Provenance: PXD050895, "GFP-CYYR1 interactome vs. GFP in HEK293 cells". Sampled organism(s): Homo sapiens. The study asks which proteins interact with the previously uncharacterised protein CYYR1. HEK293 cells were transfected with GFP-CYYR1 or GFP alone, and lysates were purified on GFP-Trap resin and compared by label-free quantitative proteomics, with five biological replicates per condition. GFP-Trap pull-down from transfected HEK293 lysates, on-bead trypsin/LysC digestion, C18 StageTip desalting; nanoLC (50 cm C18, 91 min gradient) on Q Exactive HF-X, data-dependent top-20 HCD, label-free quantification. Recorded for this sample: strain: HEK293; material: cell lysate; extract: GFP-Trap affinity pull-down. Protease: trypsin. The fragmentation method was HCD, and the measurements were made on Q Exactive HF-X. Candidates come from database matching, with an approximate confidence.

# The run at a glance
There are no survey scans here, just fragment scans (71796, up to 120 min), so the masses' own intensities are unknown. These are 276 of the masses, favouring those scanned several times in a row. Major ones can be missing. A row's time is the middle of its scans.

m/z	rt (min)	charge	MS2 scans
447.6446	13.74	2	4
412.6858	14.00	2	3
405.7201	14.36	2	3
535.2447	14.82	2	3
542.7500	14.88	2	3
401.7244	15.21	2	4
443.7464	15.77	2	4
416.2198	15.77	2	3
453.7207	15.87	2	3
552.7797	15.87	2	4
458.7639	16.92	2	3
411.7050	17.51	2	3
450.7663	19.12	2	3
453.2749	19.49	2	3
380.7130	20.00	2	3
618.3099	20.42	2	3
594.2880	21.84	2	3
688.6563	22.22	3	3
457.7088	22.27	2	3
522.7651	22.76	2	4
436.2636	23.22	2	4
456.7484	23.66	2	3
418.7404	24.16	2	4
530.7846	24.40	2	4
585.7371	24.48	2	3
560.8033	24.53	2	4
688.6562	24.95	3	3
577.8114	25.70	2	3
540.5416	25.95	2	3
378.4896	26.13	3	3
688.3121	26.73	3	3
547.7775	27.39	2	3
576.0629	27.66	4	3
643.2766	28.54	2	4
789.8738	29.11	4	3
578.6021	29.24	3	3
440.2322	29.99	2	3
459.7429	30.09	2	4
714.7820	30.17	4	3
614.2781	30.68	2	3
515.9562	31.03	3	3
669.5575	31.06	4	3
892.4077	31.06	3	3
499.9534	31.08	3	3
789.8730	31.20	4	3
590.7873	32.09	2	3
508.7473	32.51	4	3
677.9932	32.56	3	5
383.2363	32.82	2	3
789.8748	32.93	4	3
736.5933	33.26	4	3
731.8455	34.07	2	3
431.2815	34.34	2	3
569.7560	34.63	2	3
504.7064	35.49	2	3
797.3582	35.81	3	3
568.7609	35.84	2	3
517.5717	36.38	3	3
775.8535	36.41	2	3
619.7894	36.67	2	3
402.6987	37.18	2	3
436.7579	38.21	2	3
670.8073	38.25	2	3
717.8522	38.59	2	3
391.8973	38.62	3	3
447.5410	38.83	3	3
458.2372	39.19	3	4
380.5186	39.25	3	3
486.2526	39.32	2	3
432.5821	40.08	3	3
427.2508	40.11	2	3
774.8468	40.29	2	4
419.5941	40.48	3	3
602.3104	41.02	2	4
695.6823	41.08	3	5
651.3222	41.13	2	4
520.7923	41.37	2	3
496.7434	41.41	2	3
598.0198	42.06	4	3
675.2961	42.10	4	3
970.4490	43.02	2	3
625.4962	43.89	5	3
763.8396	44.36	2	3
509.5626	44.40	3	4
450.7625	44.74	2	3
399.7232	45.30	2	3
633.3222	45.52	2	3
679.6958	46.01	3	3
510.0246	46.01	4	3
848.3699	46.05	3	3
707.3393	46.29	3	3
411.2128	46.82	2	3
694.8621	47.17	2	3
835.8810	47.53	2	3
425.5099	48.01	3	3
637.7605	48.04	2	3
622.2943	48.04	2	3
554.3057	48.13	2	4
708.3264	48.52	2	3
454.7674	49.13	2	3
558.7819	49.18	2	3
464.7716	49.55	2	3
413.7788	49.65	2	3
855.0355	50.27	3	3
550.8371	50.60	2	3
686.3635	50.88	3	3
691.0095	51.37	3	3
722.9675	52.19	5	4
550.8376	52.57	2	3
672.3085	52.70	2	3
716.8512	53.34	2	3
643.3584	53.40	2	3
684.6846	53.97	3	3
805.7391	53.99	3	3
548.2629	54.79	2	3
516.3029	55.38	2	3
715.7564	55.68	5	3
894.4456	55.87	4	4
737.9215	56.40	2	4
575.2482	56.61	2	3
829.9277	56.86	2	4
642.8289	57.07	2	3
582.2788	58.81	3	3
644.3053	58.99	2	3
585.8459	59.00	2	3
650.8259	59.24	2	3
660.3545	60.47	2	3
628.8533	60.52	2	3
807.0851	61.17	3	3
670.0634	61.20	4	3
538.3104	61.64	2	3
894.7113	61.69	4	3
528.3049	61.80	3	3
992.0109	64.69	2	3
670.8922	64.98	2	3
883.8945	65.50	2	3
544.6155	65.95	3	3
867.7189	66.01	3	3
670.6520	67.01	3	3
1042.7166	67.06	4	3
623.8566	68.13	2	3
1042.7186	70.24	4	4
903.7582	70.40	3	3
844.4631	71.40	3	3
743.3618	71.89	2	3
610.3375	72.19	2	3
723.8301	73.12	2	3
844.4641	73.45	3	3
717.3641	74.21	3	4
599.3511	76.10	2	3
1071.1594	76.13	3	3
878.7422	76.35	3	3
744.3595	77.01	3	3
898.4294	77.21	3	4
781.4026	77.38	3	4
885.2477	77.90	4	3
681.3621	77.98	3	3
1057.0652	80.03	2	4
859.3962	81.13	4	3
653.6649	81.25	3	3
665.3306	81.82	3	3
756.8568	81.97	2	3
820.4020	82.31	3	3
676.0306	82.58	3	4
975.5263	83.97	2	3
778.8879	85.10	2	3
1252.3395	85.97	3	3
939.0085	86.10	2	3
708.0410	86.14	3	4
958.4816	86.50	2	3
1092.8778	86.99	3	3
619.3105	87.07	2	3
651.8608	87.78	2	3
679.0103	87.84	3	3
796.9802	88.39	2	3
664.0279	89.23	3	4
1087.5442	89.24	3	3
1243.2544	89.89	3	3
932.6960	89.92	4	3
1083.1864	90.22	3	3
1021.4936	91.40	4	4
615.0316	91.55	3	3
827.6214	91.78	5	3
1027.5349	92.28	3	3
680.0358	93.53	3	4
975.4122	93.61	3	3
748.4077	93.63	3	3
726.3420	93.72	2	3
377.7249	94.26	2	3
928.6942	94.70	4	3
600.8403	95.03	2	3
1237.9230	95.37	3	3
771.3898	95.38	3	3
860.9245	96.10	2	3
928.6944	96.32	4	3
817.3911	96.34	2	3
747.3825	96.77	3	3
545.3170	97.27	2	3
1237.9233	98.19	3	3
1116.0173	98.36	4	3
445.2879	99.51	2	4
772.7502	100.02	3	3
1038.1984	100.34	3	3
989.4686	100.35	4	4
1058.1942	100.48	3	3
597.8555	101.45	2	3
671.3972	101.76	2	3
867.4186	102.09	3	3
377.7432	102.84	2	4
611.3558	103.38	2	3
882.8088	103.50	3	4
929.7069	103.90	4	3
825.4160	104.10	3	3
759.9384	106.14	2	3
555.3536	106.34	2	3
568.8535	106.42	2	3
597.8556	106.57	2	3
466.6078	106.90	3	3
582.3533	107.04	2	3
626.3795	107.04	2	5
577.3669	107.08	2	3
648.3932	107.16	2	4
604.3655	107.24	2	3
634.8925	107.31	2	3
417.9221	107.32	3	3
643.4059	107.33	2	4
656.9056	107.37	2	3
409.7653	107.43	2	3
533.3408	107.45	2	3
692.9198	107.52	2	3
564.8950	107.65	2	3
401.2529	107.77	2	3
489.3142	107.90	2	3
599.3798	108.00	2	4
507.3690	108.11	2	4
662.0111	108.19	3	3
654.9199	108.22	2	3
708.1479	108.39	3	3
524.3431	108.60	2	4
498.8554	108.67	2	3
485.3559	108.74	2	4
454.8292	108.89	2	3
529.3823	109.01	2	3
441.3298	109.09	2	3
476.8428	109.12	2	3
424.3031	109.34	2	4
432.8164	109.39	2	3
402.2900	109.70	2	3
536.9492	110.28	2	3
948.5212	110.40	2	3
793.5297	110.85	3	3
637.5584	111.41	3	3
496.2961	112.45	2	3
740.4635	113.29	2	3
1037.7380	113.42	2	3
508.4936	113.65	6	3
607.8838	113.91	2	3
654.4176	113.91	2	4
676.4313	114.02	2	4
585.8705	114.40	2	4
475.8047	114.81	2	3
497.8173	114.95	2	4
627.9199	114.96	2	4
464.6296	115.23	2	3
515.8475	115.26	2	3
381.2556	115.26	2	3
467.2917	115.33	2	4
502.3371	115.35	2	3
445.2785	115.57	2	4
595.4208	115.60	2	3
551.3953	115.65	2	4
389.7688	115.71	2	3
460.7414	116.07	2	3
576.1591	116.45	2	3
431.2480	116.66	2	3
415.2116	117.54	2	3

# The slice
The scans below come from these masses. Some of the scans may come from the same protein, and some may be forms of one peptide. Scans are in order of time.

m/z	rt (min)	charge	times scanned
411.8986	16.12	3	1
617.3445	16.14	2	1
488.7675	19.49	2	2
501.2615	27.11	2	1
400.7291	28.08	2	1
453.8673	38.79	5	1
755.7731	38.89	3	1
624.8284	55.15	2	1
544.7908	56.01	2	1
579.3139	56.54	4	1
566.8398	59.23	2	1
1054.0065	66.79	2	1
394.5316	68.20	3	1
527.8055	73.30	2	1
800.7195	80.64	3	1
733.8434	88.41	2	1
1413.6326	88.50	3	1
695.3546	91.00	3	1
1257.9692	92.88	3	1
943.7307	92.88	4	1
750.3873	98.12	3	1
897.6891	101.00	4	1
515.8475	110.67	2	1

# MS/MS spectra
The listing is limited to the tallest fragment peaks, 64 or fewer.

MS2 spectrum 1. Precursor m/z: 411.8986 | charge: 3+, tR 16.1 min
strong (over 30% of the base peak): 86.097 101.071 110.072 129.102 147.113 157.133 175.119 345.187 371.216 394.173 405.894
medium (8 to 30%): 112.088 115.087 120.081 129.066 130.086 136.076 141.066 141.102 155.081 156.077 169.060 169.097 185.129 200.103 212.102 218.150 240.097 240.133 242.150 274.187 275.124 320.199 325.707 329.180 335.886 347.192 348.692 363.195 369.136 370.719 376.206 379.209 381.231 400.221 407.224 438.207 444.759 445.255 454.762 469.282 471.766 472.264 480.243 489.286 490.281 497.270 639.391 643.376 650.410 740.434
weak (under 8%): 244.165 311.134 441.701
Shortlist:
1) QGAAQQPHLRK, good
Protein: E3 ubiquitin-protein ligase RNF135 (RNF135, Q8IUD6)
What each peak is: Imm-L/I 86.097, a(1) 101.071, Imm-H 110.072, Imm-R-NH3 112.088, y(1)-H2O 129.102, y(1)-NH3 130.086, y(1) 147.113, b(2)-NH3 169.060, internal GAA 200.103, b(3)-NH3 240.097, b(4)-NH3 311.134, y(5)++ 325.707, y(6)-NH3++ 381.231, p-H2O+++ 405.894, b(5)-H2O 438.207, y(7)-NH3++ 445.255, y(8)++ 489.286, y(5) 650.410

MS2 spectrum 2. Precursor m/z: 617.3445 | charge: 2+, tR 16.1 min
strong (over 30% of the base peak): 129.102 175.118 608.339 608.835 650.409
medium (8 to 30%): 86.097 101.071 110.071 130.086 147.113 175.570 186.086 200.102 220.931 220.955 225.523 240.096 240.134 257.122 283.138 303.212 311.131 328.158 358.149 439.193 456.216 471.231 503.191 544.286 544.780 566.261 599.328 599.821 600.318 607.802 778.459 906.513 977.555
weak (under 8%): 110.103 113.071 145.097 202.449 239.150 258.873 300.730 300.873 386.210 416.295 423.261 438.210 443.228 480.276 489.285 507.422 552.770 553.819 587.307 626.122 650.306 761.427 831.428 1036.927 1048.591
Same neutral mass as scan 1, in a different charge state and at about the same time. Shared peaks include scan 1's y(1), y(5) and y(8)++.
Shortlist:
1) QGAAQQPHLRK, firm
Protein: E3 ubiquitin-protein ligase RNF135 (RNF135, Q8IUD6)
What each peak is: Imm-L/I 86.097, a(1) 101.071, Imm-H 110.071, y(1)-H2O 129.102, y(1)-NH3 130.086, y(1) 147.113, b(2) 186.086, internal AQ 200.102, b(3)-NH3 240.096, b(3) 257.122, y(2) 303.212, b(4)-NH3 311.131, b(4) 328.158, y(3) 416.295, b(5)-H2O 438.210, b(5)-NH3 439.193, b(5) 456.216, y(8)++ 489.285, b(10)++ 544.286, b(6)-H2O 566.261, p-H2O++ 608.339, y(5) 650.409, y(6)-NH3 761.427, y(6) 778.459, y(7) 906.513, y(8) 977.555, y(9) 1048.591

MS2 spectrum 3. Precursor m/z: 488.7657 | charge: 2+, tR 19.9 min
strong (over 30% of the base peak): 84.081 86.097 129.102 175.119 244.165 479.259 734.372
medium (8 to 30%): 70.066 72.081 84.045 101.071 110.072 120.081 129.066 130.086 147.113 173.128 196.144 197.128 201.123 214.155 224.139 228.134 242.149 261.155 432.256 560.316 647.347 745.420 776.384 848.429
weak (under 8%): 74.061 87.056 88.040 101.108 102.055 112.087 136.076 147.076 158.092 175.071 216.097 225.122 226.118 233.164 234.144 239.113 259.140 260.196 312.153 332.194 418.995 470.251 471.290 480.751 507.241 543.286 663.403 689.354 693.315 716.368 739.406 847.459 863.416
Shortlist:
1) QLSSQGTVR isolated at M+1, good
2) KCSVNLANK, speculative
What each peak is for the first candidate: Imm-V 72.081, Imm-T 74.061, Imm-Q-NH3 84.045, Imm-L/I 86.097, a(1) 101.071, Imm-R-NH3 112.087, y(1)-NH3 158.092, y(1) 175.119, a(2) 214.155, b(2)-H2O 224.139, b(2)-NH3 225.122, b(2) 242.149, b(3)-NH3 312.153, y(4) 432.256, p-H2O++ 479.259, y(5)-NH3 543.286, y(5) 560.316, y(6) 647.347, y(7)-H2O 716.368, y(7) 734.372, y(8) 847.459

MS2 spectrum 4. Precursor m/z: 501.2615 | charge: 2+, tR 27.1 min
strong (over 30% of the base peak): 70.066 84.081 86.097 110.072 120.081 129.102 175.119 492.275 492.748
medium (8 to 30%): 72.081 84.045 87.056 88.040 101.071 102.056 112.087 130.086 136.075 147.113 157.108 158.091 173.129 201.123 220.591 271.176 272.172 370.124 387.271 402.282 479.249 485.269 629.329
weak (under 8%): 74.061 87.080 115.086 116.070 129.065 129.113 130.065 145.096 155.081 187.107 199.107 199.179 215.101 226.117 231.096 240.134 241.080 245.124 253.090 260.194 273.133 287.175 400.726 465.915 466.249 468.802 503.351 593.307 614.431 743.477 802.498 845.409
Shortlist:
1) RTTSFFSR, good
Protein: FERM domain-containing protein 8 (FRMD8, Q9BZ67)
What each peak is: Imm-T 74.061, Imm-R-NH3 112.087, Imm-F 120.081, a(1) 129.113, y(1)-H2O 157.108, y(1)-NH3 158.091, y(1) 175.119, y(2)-NH3 245.124, p-NH3++ 492.748, b(5) 593.307, y(7) 845.409

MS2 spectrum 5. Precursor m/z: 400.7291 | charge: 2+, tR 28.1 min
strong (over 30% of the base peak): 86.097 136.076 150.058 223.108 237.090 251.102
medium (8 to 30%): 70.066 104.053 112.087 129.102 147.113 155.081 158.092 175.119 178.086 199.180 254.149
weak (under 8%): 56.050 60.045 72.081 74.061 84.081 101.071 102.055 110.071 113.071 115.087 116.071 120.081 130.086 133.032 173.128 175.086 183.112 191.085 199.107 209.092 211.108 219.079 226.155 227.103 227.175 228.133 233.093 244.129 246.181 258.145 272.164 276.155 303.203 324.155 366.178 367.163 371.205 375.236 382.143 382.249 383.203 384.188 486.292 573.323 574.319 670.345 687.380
Shortlist:
1) LNSPLEK, good
Protein: Fanconi anemia group J protein (BRIP1, Q9BX63)
What each peak is: Imm-S 60.045, Imm-P 70.066, Imm-K-NH3 84.081, Imm-L/I 86.097, Imm-E 102.055, y(1)-H2O 129.102, y(1)-NH3 130.086, y(1) 147.113, b(2)-NH3 211.108, b(2) 228.133, y(2)-H2O 258.145, y(2) 276.155, y(4) 486.292, y(5) 573.323, y(6)-NH3 670.345

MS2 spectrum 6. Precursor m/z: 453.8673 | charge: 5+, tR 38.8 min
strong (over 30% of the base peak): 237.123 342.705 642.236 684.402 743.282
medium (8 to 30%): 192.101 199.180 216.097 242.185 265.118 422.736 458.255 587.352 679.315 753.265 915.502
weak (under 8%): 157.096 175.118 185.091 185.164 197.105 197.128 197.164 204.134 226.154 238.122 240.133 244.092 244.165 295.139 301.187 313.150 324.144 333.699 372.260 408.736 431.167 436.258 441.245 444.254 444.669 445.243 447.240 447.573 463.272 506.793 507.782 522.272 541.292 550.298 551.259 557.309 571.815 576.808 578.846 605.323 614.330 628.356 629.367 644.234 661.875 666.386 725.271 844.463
Shortlist:
1) LKPPTLIHGQAPSAGLPSQKPK, good
Protein: Ran-binding protein 3 (RANBP3, Q9H6Z4)
What each peak is: internal SAG 216.097, y(2)-H2O 226.154, b(2) 242.185, y(2) 244.165, internal PSQ-H2O 295.139, internal PSQ 313.150, y(6)-H2O++ 333.699, y(6)++ 342.705, y(3) 372.260, internal PSQK 441.245, y(9)++ 463.272, y(10)++ 506.793, b(11)++ 578.846, y(5) 587.352, b(13)-H2O++ 661.875, y(6)-H2O 666.386, y(6) 684.402

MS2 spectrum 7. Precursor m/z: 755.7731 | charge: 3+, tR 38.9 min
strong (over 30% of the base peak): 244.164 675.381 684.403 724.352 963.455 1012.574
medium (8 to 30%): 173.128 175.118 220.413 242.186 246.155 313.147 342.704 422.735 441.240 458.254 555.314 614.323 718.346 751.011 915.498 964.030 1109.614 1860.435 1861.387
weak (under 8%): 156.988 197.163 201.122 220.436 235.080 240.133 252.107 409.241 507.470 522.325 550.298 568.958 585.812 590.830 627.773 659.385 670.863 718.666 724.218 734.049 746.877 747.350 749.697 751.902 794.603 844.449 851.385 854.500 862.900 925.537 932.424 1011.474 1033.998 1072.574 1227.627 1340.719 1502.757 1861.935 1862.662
Same neutral mass as scan 6, at another charge and at about the same time. Shared peaks include that scan's b(2), y(2), y(6) and y(6)++.
Shortlist:
1) LKPPTLIHGQAPSAGLPSQKPK, firm
Protein: Ran-binding protein 3 (RANBP3, Q9H6Z4)
What each peak is: b(2) 242.186, y(2) 244.164, internal PSQ 313.147, y(6)++ 342.704, internal PPTL 409.241, internal PSQK 441.240, internal PPTLI 522.325, y(11)++ 555.314, y(12)++ 590.830, internal PPTLIH 659.385, y(6) 684.403, y(15)++ 751.902, y(8) 854.500, y(18)++ 915.498, y(9) 925.537, y(19)++ 964.030, y(10) 1012.574, y(11) 1109.614

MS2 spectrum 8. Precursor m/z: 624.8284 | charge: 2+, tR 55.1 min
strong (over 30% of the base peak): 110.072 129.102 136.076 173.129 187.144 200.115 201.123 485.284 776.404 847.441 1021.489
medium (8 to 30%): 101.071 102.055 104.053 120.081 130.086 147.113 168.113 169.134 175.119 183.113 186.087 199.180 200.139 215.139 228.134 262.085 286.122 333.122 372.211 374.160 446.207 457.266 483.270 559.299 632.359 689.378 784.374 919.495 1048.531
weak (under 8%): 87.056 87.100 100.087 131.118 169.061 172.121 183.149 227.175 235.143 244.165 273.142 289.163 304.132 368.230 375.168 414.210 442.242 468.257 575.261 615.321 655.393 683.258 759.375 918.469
Shortlist:
1) TVETEAVQMLK, good
Protein: Serine/threonine-protein phosphatase 2A 56 kDa regulatory subunit delta isoform (PPP2R5D, Q14738)
What each peak is: Imm-Q 101.071, Imm-E 102.055, Imm-M 104.053, y(1)-H2O 129.102, y(1)-NH3 130.086, y(1) 147.113, a(2) 173.129, b(2)-H2O 183.113, b(2) 201.123, y(8) 919.495, y(9) 1048.531

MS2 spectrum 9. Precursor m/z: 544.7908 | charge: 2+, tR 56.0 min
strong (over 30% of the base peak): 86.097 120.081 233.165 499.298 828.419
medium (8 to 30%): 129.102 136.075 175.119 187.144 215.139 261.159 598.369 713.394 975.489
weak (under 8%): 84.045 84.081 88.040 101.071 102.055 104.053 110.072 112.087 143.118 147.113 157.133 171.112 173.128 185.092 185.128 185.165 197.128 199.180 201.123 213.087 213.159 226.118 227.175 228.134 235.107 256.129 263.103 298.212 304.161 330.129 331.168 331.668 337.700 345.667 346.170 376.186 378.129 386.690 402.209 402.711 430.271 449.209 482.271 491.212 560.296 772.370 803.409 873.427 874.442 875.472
Shortlist:
1) LFDDVPQVR, firm
Protein: Dynein axonemal assembly factor 5 (DNAAF5, Q86Y56)
What each peak is: Imm-Q-NH3 84.045, Imm-L/I 86.097, Imm-D 88.040, Imm-Q 101.071, Imm-R-NH3 112.087, Imm-F 120.081, y(1) 175.119, internal VP 197.128, internal PQ 226.118, internal QV 228.134, a(2) 233.165, internal FD-CO 235.107, b(2) 261.159, internal FD 263.103, internal DDV 330.129, b(3) 376.186, internal FDD 378.129, y(4)-NH3 482.271, b(4) 491.212, y(4) 499.298, y(5) 598.369, y(6) 713.394, y(7) 828.419, y(8) 975.489

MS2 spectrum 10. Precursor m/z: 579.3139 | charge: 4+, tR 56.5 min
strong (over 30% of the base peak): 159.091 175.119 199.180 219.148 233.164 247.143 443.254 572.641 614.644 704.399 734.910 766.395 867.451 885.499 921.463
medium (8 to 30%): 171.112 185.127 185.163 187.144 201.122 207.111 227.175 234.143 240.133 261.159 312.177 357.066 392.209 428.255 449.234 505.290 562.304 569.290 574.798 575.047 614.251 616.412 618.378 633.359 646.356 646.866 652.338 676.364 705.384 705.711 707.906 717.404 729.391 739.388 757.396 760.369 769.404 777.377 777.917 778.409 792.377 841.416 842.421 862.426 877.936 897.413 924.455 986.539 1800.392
Shortlist:
1) VFLISASSKDTGQLYAALHHR, firm
Protein: Ran-binding protein 3 (RANBP3, Q9H6Z4)
What each peak is: y(1) 175.119, a(2) 219.148, b(2) 247.143, y(2) 312.177, y(3) 449.234, y(10)-NH3++ 574.798, p-NH3++++ 575.047, y(17)+++ 614.644, y(5) 633.359, y(18)+++ 652.338, y(6) 704.399, y(15)++ 842.421, y(7) 867.451, y(16)++ 877.936, y(17)++ 921.463

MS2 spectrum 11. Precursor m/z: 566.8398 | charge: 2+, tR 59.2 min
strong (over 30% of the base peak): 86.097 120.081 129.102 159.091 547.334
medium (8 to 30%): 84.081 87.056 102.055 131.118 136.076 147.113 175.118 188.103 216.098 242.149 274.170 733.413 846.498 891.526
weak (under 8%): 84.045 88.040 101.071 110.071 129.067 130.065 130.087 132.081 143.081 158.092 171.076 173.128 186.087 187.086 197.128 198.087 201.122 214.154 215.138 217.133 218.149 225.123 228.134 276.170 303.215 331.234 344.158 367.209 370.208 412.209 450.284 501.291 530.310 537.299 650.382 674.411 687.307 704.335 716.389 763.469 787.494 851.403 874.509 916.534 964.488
Shortlist:
1) IQQILNYIK, firm
Protein: Histone deacetylase 8 (HDAC8, Q9BY41)
What each peak is: Imm-Q-NH3 84.045, Imm-K-NH3 84.081, Imm-L/I 86.097, Imm-N 87.056, Imm-Q 101.071, y(1)-H2O 129.102, y(1)-NH3 130.087, Imm-Y 136.076, y(1) 147.113, a(2) 214.154, b(2)-NH3 225.123, b(2) 242.149, b(3) 370.208, y(4) 537.299, y(5) 650.382, y(6) 763.469, y(7)-NH3 874.509, y(7) 891.526
Apparently also in the isolation window: NTELETLLAK, 2+, precursor 566.32. Ions: b(2) 216.098, y(2) 218.149, y(3) 331.234, y(6) 674.411, y(7) 787.494, y(8) 916.534

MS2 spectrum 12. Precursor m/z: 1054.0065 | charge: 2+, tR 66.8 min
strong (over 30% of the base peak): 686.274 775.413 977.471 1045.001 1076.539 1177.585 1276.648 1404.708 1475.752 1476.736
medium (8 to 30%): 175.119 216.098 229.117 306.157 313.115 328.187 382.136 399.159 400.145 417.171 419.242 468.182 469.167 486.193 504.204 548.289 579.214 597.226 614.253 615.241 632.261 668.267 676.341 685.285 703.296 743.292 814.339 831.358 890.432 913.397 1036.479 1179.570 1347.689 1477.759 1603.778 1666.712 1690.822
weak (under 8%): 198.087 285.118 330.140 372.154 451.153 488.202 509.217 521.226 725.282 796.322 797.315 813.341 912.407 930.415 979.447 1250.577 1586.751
Shortlist:
1) VEVITGEEAESNVLQMQCK, good
Protein: Ran-binding protein 3 (RANBP3, Q9H6Z4)
What each peak is: b(2) 229.117, b(3) 328.187, y(4) 509.217, y(16)++ 890.432, p-H2O++ 1045.001, y(10) 1179.570, y(11) 1250.577, y(15) 1666.712

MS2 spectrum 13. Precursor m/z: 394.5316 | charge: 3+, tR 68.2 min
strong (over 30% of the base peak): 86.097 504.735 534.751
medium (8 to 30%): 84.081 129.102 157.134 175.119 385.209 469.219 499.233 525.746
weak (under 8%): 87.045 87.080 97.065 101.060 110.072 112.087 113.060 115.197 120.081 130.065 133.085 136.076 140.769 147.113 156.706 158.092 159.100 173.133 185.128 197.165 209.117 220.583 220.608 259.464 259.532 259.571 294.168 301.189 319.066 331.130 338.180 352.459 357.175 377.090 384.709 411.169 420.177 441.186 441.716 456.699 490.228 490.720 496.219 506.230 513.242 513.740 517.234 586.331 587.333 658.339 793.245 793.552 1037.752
Shortlist: no peptide assigned

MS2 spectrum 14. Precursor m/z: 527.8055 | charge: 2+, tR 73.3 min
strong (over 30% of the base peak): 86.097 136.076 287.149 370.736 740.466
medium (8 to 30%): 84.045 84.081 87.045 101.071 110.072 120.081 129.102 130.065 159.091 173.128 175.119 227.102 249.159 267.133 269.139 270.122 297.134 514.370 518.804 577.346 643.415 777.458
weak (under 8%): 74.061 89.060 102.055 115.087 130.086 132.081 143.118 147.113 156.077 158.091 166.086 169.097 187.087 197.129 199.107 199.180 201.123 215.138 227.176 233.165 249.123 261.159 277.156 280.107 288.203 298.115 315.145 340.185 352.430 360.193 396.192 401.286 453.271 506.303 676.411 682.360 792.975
Shortlist:
1) QWPELLLR, firm
Protein: FERM domain-containing protein 8 (FRMD8, Q9BZ67) (or a close relative)
What each peak is: Imm-E-H2O 84.045, Imm-L/I 86.097, a(1) 101.071, Imm-E 102.055, y(1)-NH3 158.091, Imm-W 159.091, y(1) 175.119, internal PE-CO 199.107, internal LL-CO 199.180, internal PE 227.102, internal LL 227.176, a(2) 287.149, y(2) 288.203, b(2)-H2O 297.134, b(2)-NH3 298.115, b(2) 315.145, internal PEL 340.185, y(6)++ 370.736, y(3) 401.286, internal PELL 453.271, y(4) 514.370, p-H2O++ 518.804, y(5) 643.415, y(6) 740.466

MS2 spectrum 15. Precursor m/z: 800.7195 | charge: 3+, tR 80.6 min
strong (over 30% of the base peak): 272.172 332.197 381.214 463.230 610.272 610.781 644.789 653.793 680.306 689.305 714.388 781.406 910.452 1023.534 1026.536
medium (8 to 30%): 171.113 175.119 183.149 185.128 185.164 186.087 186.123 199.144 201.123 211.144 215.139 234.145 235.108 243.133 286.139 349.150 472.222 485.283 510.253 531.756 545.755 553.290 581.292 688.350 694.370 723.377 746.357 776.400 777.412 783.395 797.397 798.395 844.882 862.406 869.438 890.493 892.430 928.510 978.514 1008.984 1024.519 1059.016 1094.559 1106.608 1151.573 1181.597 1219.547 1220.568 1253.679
Shortlist:
1) [Gln->pyro-Glu]-QQIQHHSTFESALESLAEFSK, firm
Protein: Fanconi anemia group J protein (BRIP1, Q9BX63)
What each peak is: internal AL 185.128, internal SL 201.123, internal LE-CO 215.139, y(2) 234.145, internal FS 235.108, internal LE 243.133, y(3) 381.214, b(4)-H2O 463.230, b(8)++ 472.222, y(4) 510.253, b(9)++ 545.755, y(5) 581.292, b(10)++ 610.272, b(11)-H2O++ 644.789, b(11)++ 653.793, b(12)-H2O++ 680.306, b(12)++ 689.305, y(6) 694.370, y(7) 781.406, b(15)-H2O++ 844.882, y(8)-H2O 892.430, y(8) 910.452, y(9) 1023.534, y(10) 1094.559, y(11) 1181.597, b(10) 1219.547

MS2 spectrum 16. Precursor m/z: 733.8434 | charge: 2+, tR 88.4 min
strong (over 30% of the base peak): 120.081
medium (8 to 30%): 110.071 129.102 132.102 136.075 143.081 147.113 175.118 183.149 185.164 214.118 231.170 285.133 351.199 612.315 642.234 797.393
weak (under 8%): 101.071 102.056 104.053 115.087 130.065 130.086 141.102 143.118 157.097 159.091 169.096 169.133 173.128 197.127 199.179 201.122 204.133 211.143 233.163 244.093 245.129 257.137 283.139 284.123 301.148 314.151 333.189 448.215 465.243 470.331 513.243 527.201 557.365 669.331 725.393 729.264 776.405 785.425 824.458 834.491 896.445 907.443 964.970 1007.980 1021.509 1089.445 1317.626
Shortlist:
1) AAAFSPADQDDFVI, good
Protein: SH3 domain-binding protein 4 (SH3BP4, Q9P0V3)
What each peak is: Imm-Q 101.071, a(2) 115.087, Imm-F 120.081, y(1) 132.102, b(2) 143.081, b(3) 214.118, y(2) 231.170, internal PAD 284.123, b(5) 448.215, internal PADQDD 642.234, b(11) 1089.445

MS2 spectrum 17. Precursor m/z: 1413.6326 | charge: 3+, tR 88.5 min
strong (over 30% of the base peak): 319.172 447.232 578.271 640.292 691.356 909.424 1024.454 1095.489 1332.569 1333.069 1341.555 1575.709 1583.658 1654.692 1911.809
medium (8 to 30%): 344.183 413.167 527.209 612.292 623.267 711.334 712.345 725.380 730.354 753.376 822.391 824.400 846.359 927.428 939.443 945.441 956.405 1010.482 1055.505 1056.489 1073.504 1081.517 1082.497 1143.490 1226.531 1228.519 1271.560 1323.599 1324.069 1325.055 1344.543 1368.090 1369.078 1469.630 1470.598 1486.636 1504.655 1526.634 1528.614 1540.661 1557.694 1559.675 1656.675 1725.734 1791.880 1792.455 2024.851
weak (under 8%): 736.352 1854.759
Shortlist: unknown

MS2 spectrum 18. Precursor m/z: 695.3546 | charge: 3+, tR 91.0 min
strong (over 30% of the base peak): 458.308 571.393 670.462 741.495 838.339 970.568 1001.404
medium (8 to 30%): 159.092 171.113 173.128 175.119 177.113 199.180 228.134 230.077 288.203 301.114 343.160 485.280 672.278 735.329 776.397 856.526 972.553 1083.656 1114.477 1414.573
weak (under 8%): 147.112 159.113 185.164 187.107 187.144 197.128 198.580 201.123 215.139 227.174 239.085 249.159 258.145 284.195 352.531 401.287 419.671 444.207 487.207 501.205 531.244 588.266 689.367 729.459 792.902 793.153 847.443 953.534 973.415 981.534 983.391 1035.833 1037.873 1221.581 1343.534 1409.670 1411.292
Shortlist:
1) KDEASGFCYLNDAVLGILR, firm
Protein: Histone deacetylase 8 (HDAC8, Q9BY41)
What each peak is: internal AV 171.113, y(1) 175.119, internal IL-CO 199.180, internal IL 227.174, internal LN 228.134, internal ND 230.077, internal AVL 284.195, y(2) 288.203, internal NDA 301.114, internal LND 343.160, y(3) 401.287, b(8)++ 419.671, b(4) 444.207, y(4) 458.308, b(9)++ 501.205, b(5) 531.244, y(5) 571.393, b(6) 588.266, y(6) 670.462, b(12)++ 672.278, b(7) 735.329, y(7) 741.495, b(8) 838.339, y(16)-H2O++ 847.443, y(8) 856.526, y(9)-NH3 953.534, y(9) 970.568, b(9)-H2O 983.391, b(9) 1001.404, y(10) 1083.656, b(10) 1114.477, b(13) 1414.573

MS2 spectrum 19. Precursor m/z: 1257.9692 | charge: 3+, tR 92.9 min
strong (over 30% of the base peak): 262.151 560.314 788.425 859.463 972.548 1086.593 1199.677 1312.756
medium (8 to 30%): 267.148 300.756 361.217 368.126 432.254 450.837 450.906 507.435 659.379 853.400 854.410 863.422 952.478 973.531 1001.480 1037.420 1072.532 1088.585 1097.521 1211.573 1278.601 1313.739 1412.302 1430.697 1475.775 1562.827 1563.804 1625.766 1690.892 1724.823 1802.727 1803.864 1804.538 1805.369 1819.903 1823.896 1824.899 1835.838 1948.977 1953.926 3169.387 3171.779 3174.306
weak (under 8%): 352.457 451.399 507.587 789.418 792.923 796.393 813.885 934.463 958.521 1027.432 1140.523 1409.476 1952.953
Shortlist:
1) FFTGSLAEVEKSNSQVVEEQSYLLNIAEVQAVSR, firm
Protein: E3 ubiquitin-protein ligase TRIM32 (TRIM32, Q13049)
What each peak is: y(2) 262.151, a(2) 267.148, y(3) 361.217, y(4) 432.254, y(5) 560.314, y(6) 659.379, y(7) 788.425, b(8) 853.400, b(16)-NH3++ 854.410, y(8) 859.463, b(9)-H2O 934.463, b(9) 952.478, y(9) 972.548, y(10) 1086.593, b(21)-NH3++ 1140.523, y(11) 1199.677, b(23)-NH3++ 1278.601, y(12) 1312.756, y(14) 1562.827, b(15) 1625.766, y(15) 1690.892, b(16) 1724.823, b(17) 1823.896, b(17) M+1 1824.899, y(17) 1948.977, b(18) 1952.953

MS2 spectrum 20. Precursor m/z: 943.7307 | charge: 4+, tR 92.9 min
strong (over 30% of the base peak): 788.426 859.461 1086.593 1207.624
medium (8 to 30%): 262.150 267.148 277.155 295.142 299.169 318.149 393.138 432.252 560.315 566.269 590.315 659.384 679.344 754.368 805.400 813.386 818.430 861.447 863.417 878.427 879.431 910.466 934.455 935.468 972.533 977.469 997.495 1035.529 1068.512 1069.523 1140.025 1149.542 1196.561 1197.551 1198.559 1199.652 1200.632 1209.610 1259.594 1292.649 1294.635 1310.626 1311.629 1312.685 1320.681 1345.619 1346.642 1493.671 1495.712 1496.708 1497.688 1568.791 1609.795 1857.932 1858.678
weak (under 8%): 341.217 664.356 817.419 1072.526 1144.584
Same neutral mass as scan 19, at another charge and at about the same time. Shared peaks include scan 19's y(4), y(5), y(6), y(7), y(8), y(9), y(10) and y(11).
Shortlist:
1) FFTGSLAEVEKSNSQVVEEQSYLLNIAEVQAVSR, good
Protein: E3 ubiquitin-protein ligase TRIM32 (TRIM32, Q13049)
What each peak is: y(2) 262.150, a(2) 267.148, b(2) 295.142, internal NIA 299.169, internal LLN 341.217, y(4) 432.252, y(5) 560.315, y(6) 659.384, y(7) 788.426, b(15)++ 813.386, y(8) 859.461, y(16)++ 910.466, b(9)-H2O 934.455, y(9) 972.533, y(10) 1086.593, b(21)-H2O++ 1140.025, y(11) 1199.652, b(11) 1209.610

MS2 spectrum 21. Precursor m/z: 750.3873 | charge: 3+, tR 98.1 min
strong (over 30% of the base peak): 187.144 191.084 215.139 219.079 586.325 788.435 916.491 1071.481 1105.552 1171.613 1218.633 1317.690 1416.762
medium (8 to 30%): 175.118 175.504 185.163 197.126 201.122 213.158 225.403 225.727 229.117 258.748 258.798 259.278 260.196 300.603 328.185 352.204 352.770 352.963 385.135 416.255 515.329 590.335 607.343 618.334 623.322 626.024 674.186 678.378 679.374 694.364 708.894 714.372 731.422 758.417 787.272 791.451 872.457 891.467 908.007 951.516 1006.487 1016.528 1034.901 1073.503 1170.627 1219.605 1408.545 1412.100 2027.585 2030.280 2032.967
Shortlist:
1) SMESADLVVVLVDVSDKWTR, firm
Protein: GTPase Era, mitochondrial (ERAL1, O75616)
What each peak is: y(1) 175.118, a(2) 191.084, b(2) 219.079, internal DLV 328.185, y(4) 590.335, y(12)++ 708.894, y(13)++ 758.417, y(7) 891.467, y(16)++ 908.007, y(17)++ 951.516, y(8) 1006.487, y(9) 1105.552, y(10) 1218.633, y(11) 1317.690, y(12) 1416.762

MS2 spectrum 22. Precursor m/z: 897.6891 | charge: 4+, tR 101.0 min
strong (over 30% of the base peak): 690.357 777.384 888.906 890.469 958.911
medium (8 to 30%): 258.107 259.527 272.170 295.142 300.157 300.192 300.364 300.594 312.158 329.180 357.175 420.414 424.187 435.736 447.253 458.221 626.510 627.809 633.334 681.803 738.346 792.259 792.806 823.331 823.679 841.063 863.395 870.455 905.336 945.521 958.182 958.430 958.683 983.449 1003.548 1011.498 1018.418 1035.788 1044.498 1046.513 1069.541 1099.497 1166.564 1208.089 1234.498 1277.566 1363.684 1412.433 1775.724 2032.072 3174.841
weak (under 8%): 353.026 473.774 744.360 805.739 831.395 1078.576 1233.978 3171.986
Shortlist: unknown

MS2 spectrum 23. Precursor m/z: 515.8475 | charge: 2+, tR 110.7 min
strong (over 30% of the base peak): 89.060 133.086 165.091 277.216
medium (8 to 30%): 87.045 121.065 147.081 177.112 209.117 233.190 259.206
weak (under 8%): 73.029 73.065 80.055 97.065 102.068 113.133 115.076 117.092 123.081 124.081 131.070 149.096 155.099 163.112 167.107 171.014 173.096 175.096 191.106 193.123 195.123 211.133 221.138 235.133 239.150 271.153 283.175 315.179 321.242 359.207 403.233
Shortlist: no reliable match

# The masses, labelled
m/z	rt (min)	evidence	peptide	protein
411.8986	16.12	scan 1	QGAAQQPHLRK	RNF135
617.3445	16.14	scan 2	QGAAQQPHLRK	RNF135
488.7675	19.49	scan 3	QLSSQGTVR isolated at M+1	-
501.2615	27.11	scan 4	RTTSFFSR	FRMD8
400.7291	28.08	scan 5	LNSPLEK	BRIP1
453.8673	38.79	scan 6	LKPPTLIHGQAPSAGLPSQKPK	RANBP3
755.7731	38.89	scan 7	LKPPTLIHGQAPSAGLPSQKPK	RANBP3
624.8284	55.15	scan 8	TVETEAVQMLK	PPP2R5D
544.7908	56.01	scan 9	LFDDVPQVR	DNAAF5
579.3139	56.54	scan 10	VFLISASSKDTGQLYAALHHR	RANBP3
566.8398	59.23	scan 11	IQQILNYIK	HDAC8
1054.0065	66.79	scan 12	VEVITGEEAESNVLQMQCK	RANBP3
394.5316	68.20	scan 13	not assigned	-
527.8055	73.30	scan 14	QWPELLLR	FRMD8 (or a close relative)
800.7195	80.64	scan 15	[Gln->pyro-Glu]-QQIQHHSTFESALESLAEFSK	BRIP1
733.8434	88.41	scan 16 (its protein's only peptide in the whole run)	AAAFSPADQDDFVI	SH3BP4 (rests on one peptide)
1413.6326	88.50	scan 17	not assigned	-
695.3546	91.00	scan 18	KDEASGFCYLNDAVLGILR	HDAC8
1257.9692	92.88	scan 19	FFTGSLAEVEKSNSQVVEEQSYLLNIAEVQAVSR	TRIM32
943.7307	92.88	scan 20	FFTGSLAEVEKSNSQVVEEQSYLLNIAEVQAVSR	TRIM32
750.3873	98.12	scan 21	SMESADLVVVLVDVSDKWTR	ERAL1
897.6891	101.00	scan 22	not assigned	-
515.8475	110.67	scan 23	not assigned	-

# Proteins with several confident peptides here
- Scans 4 and 14: 2 peptides of FERM domain-containing protein 8 (FRMD8, Q9BZ67). These scans cover residues 100-107 and 436-443 of its 464 residues. 1 of the peptides could also come from a close relative.
- Scans 5 and 15: 2 peptides of Fanconi anemia group J protein (BRIP1, Q9BX63). These scans cover residues 195-201 and 866-886 of its 1249 residues.
- Scans 6, 7, 10 and 12: 3 peptides of Ran-binding protein 3 (RANBP3, Q9H6Z4). These scans cover residues 144-165, 389-407 and 487-507 of its 567 residues.
- Scans 11 and 18: 2 peptides of Histone deacetylase 8 (HDAC8, Q9BY41). These scans cover residues 146-164 and 362-370 of its 377 residues.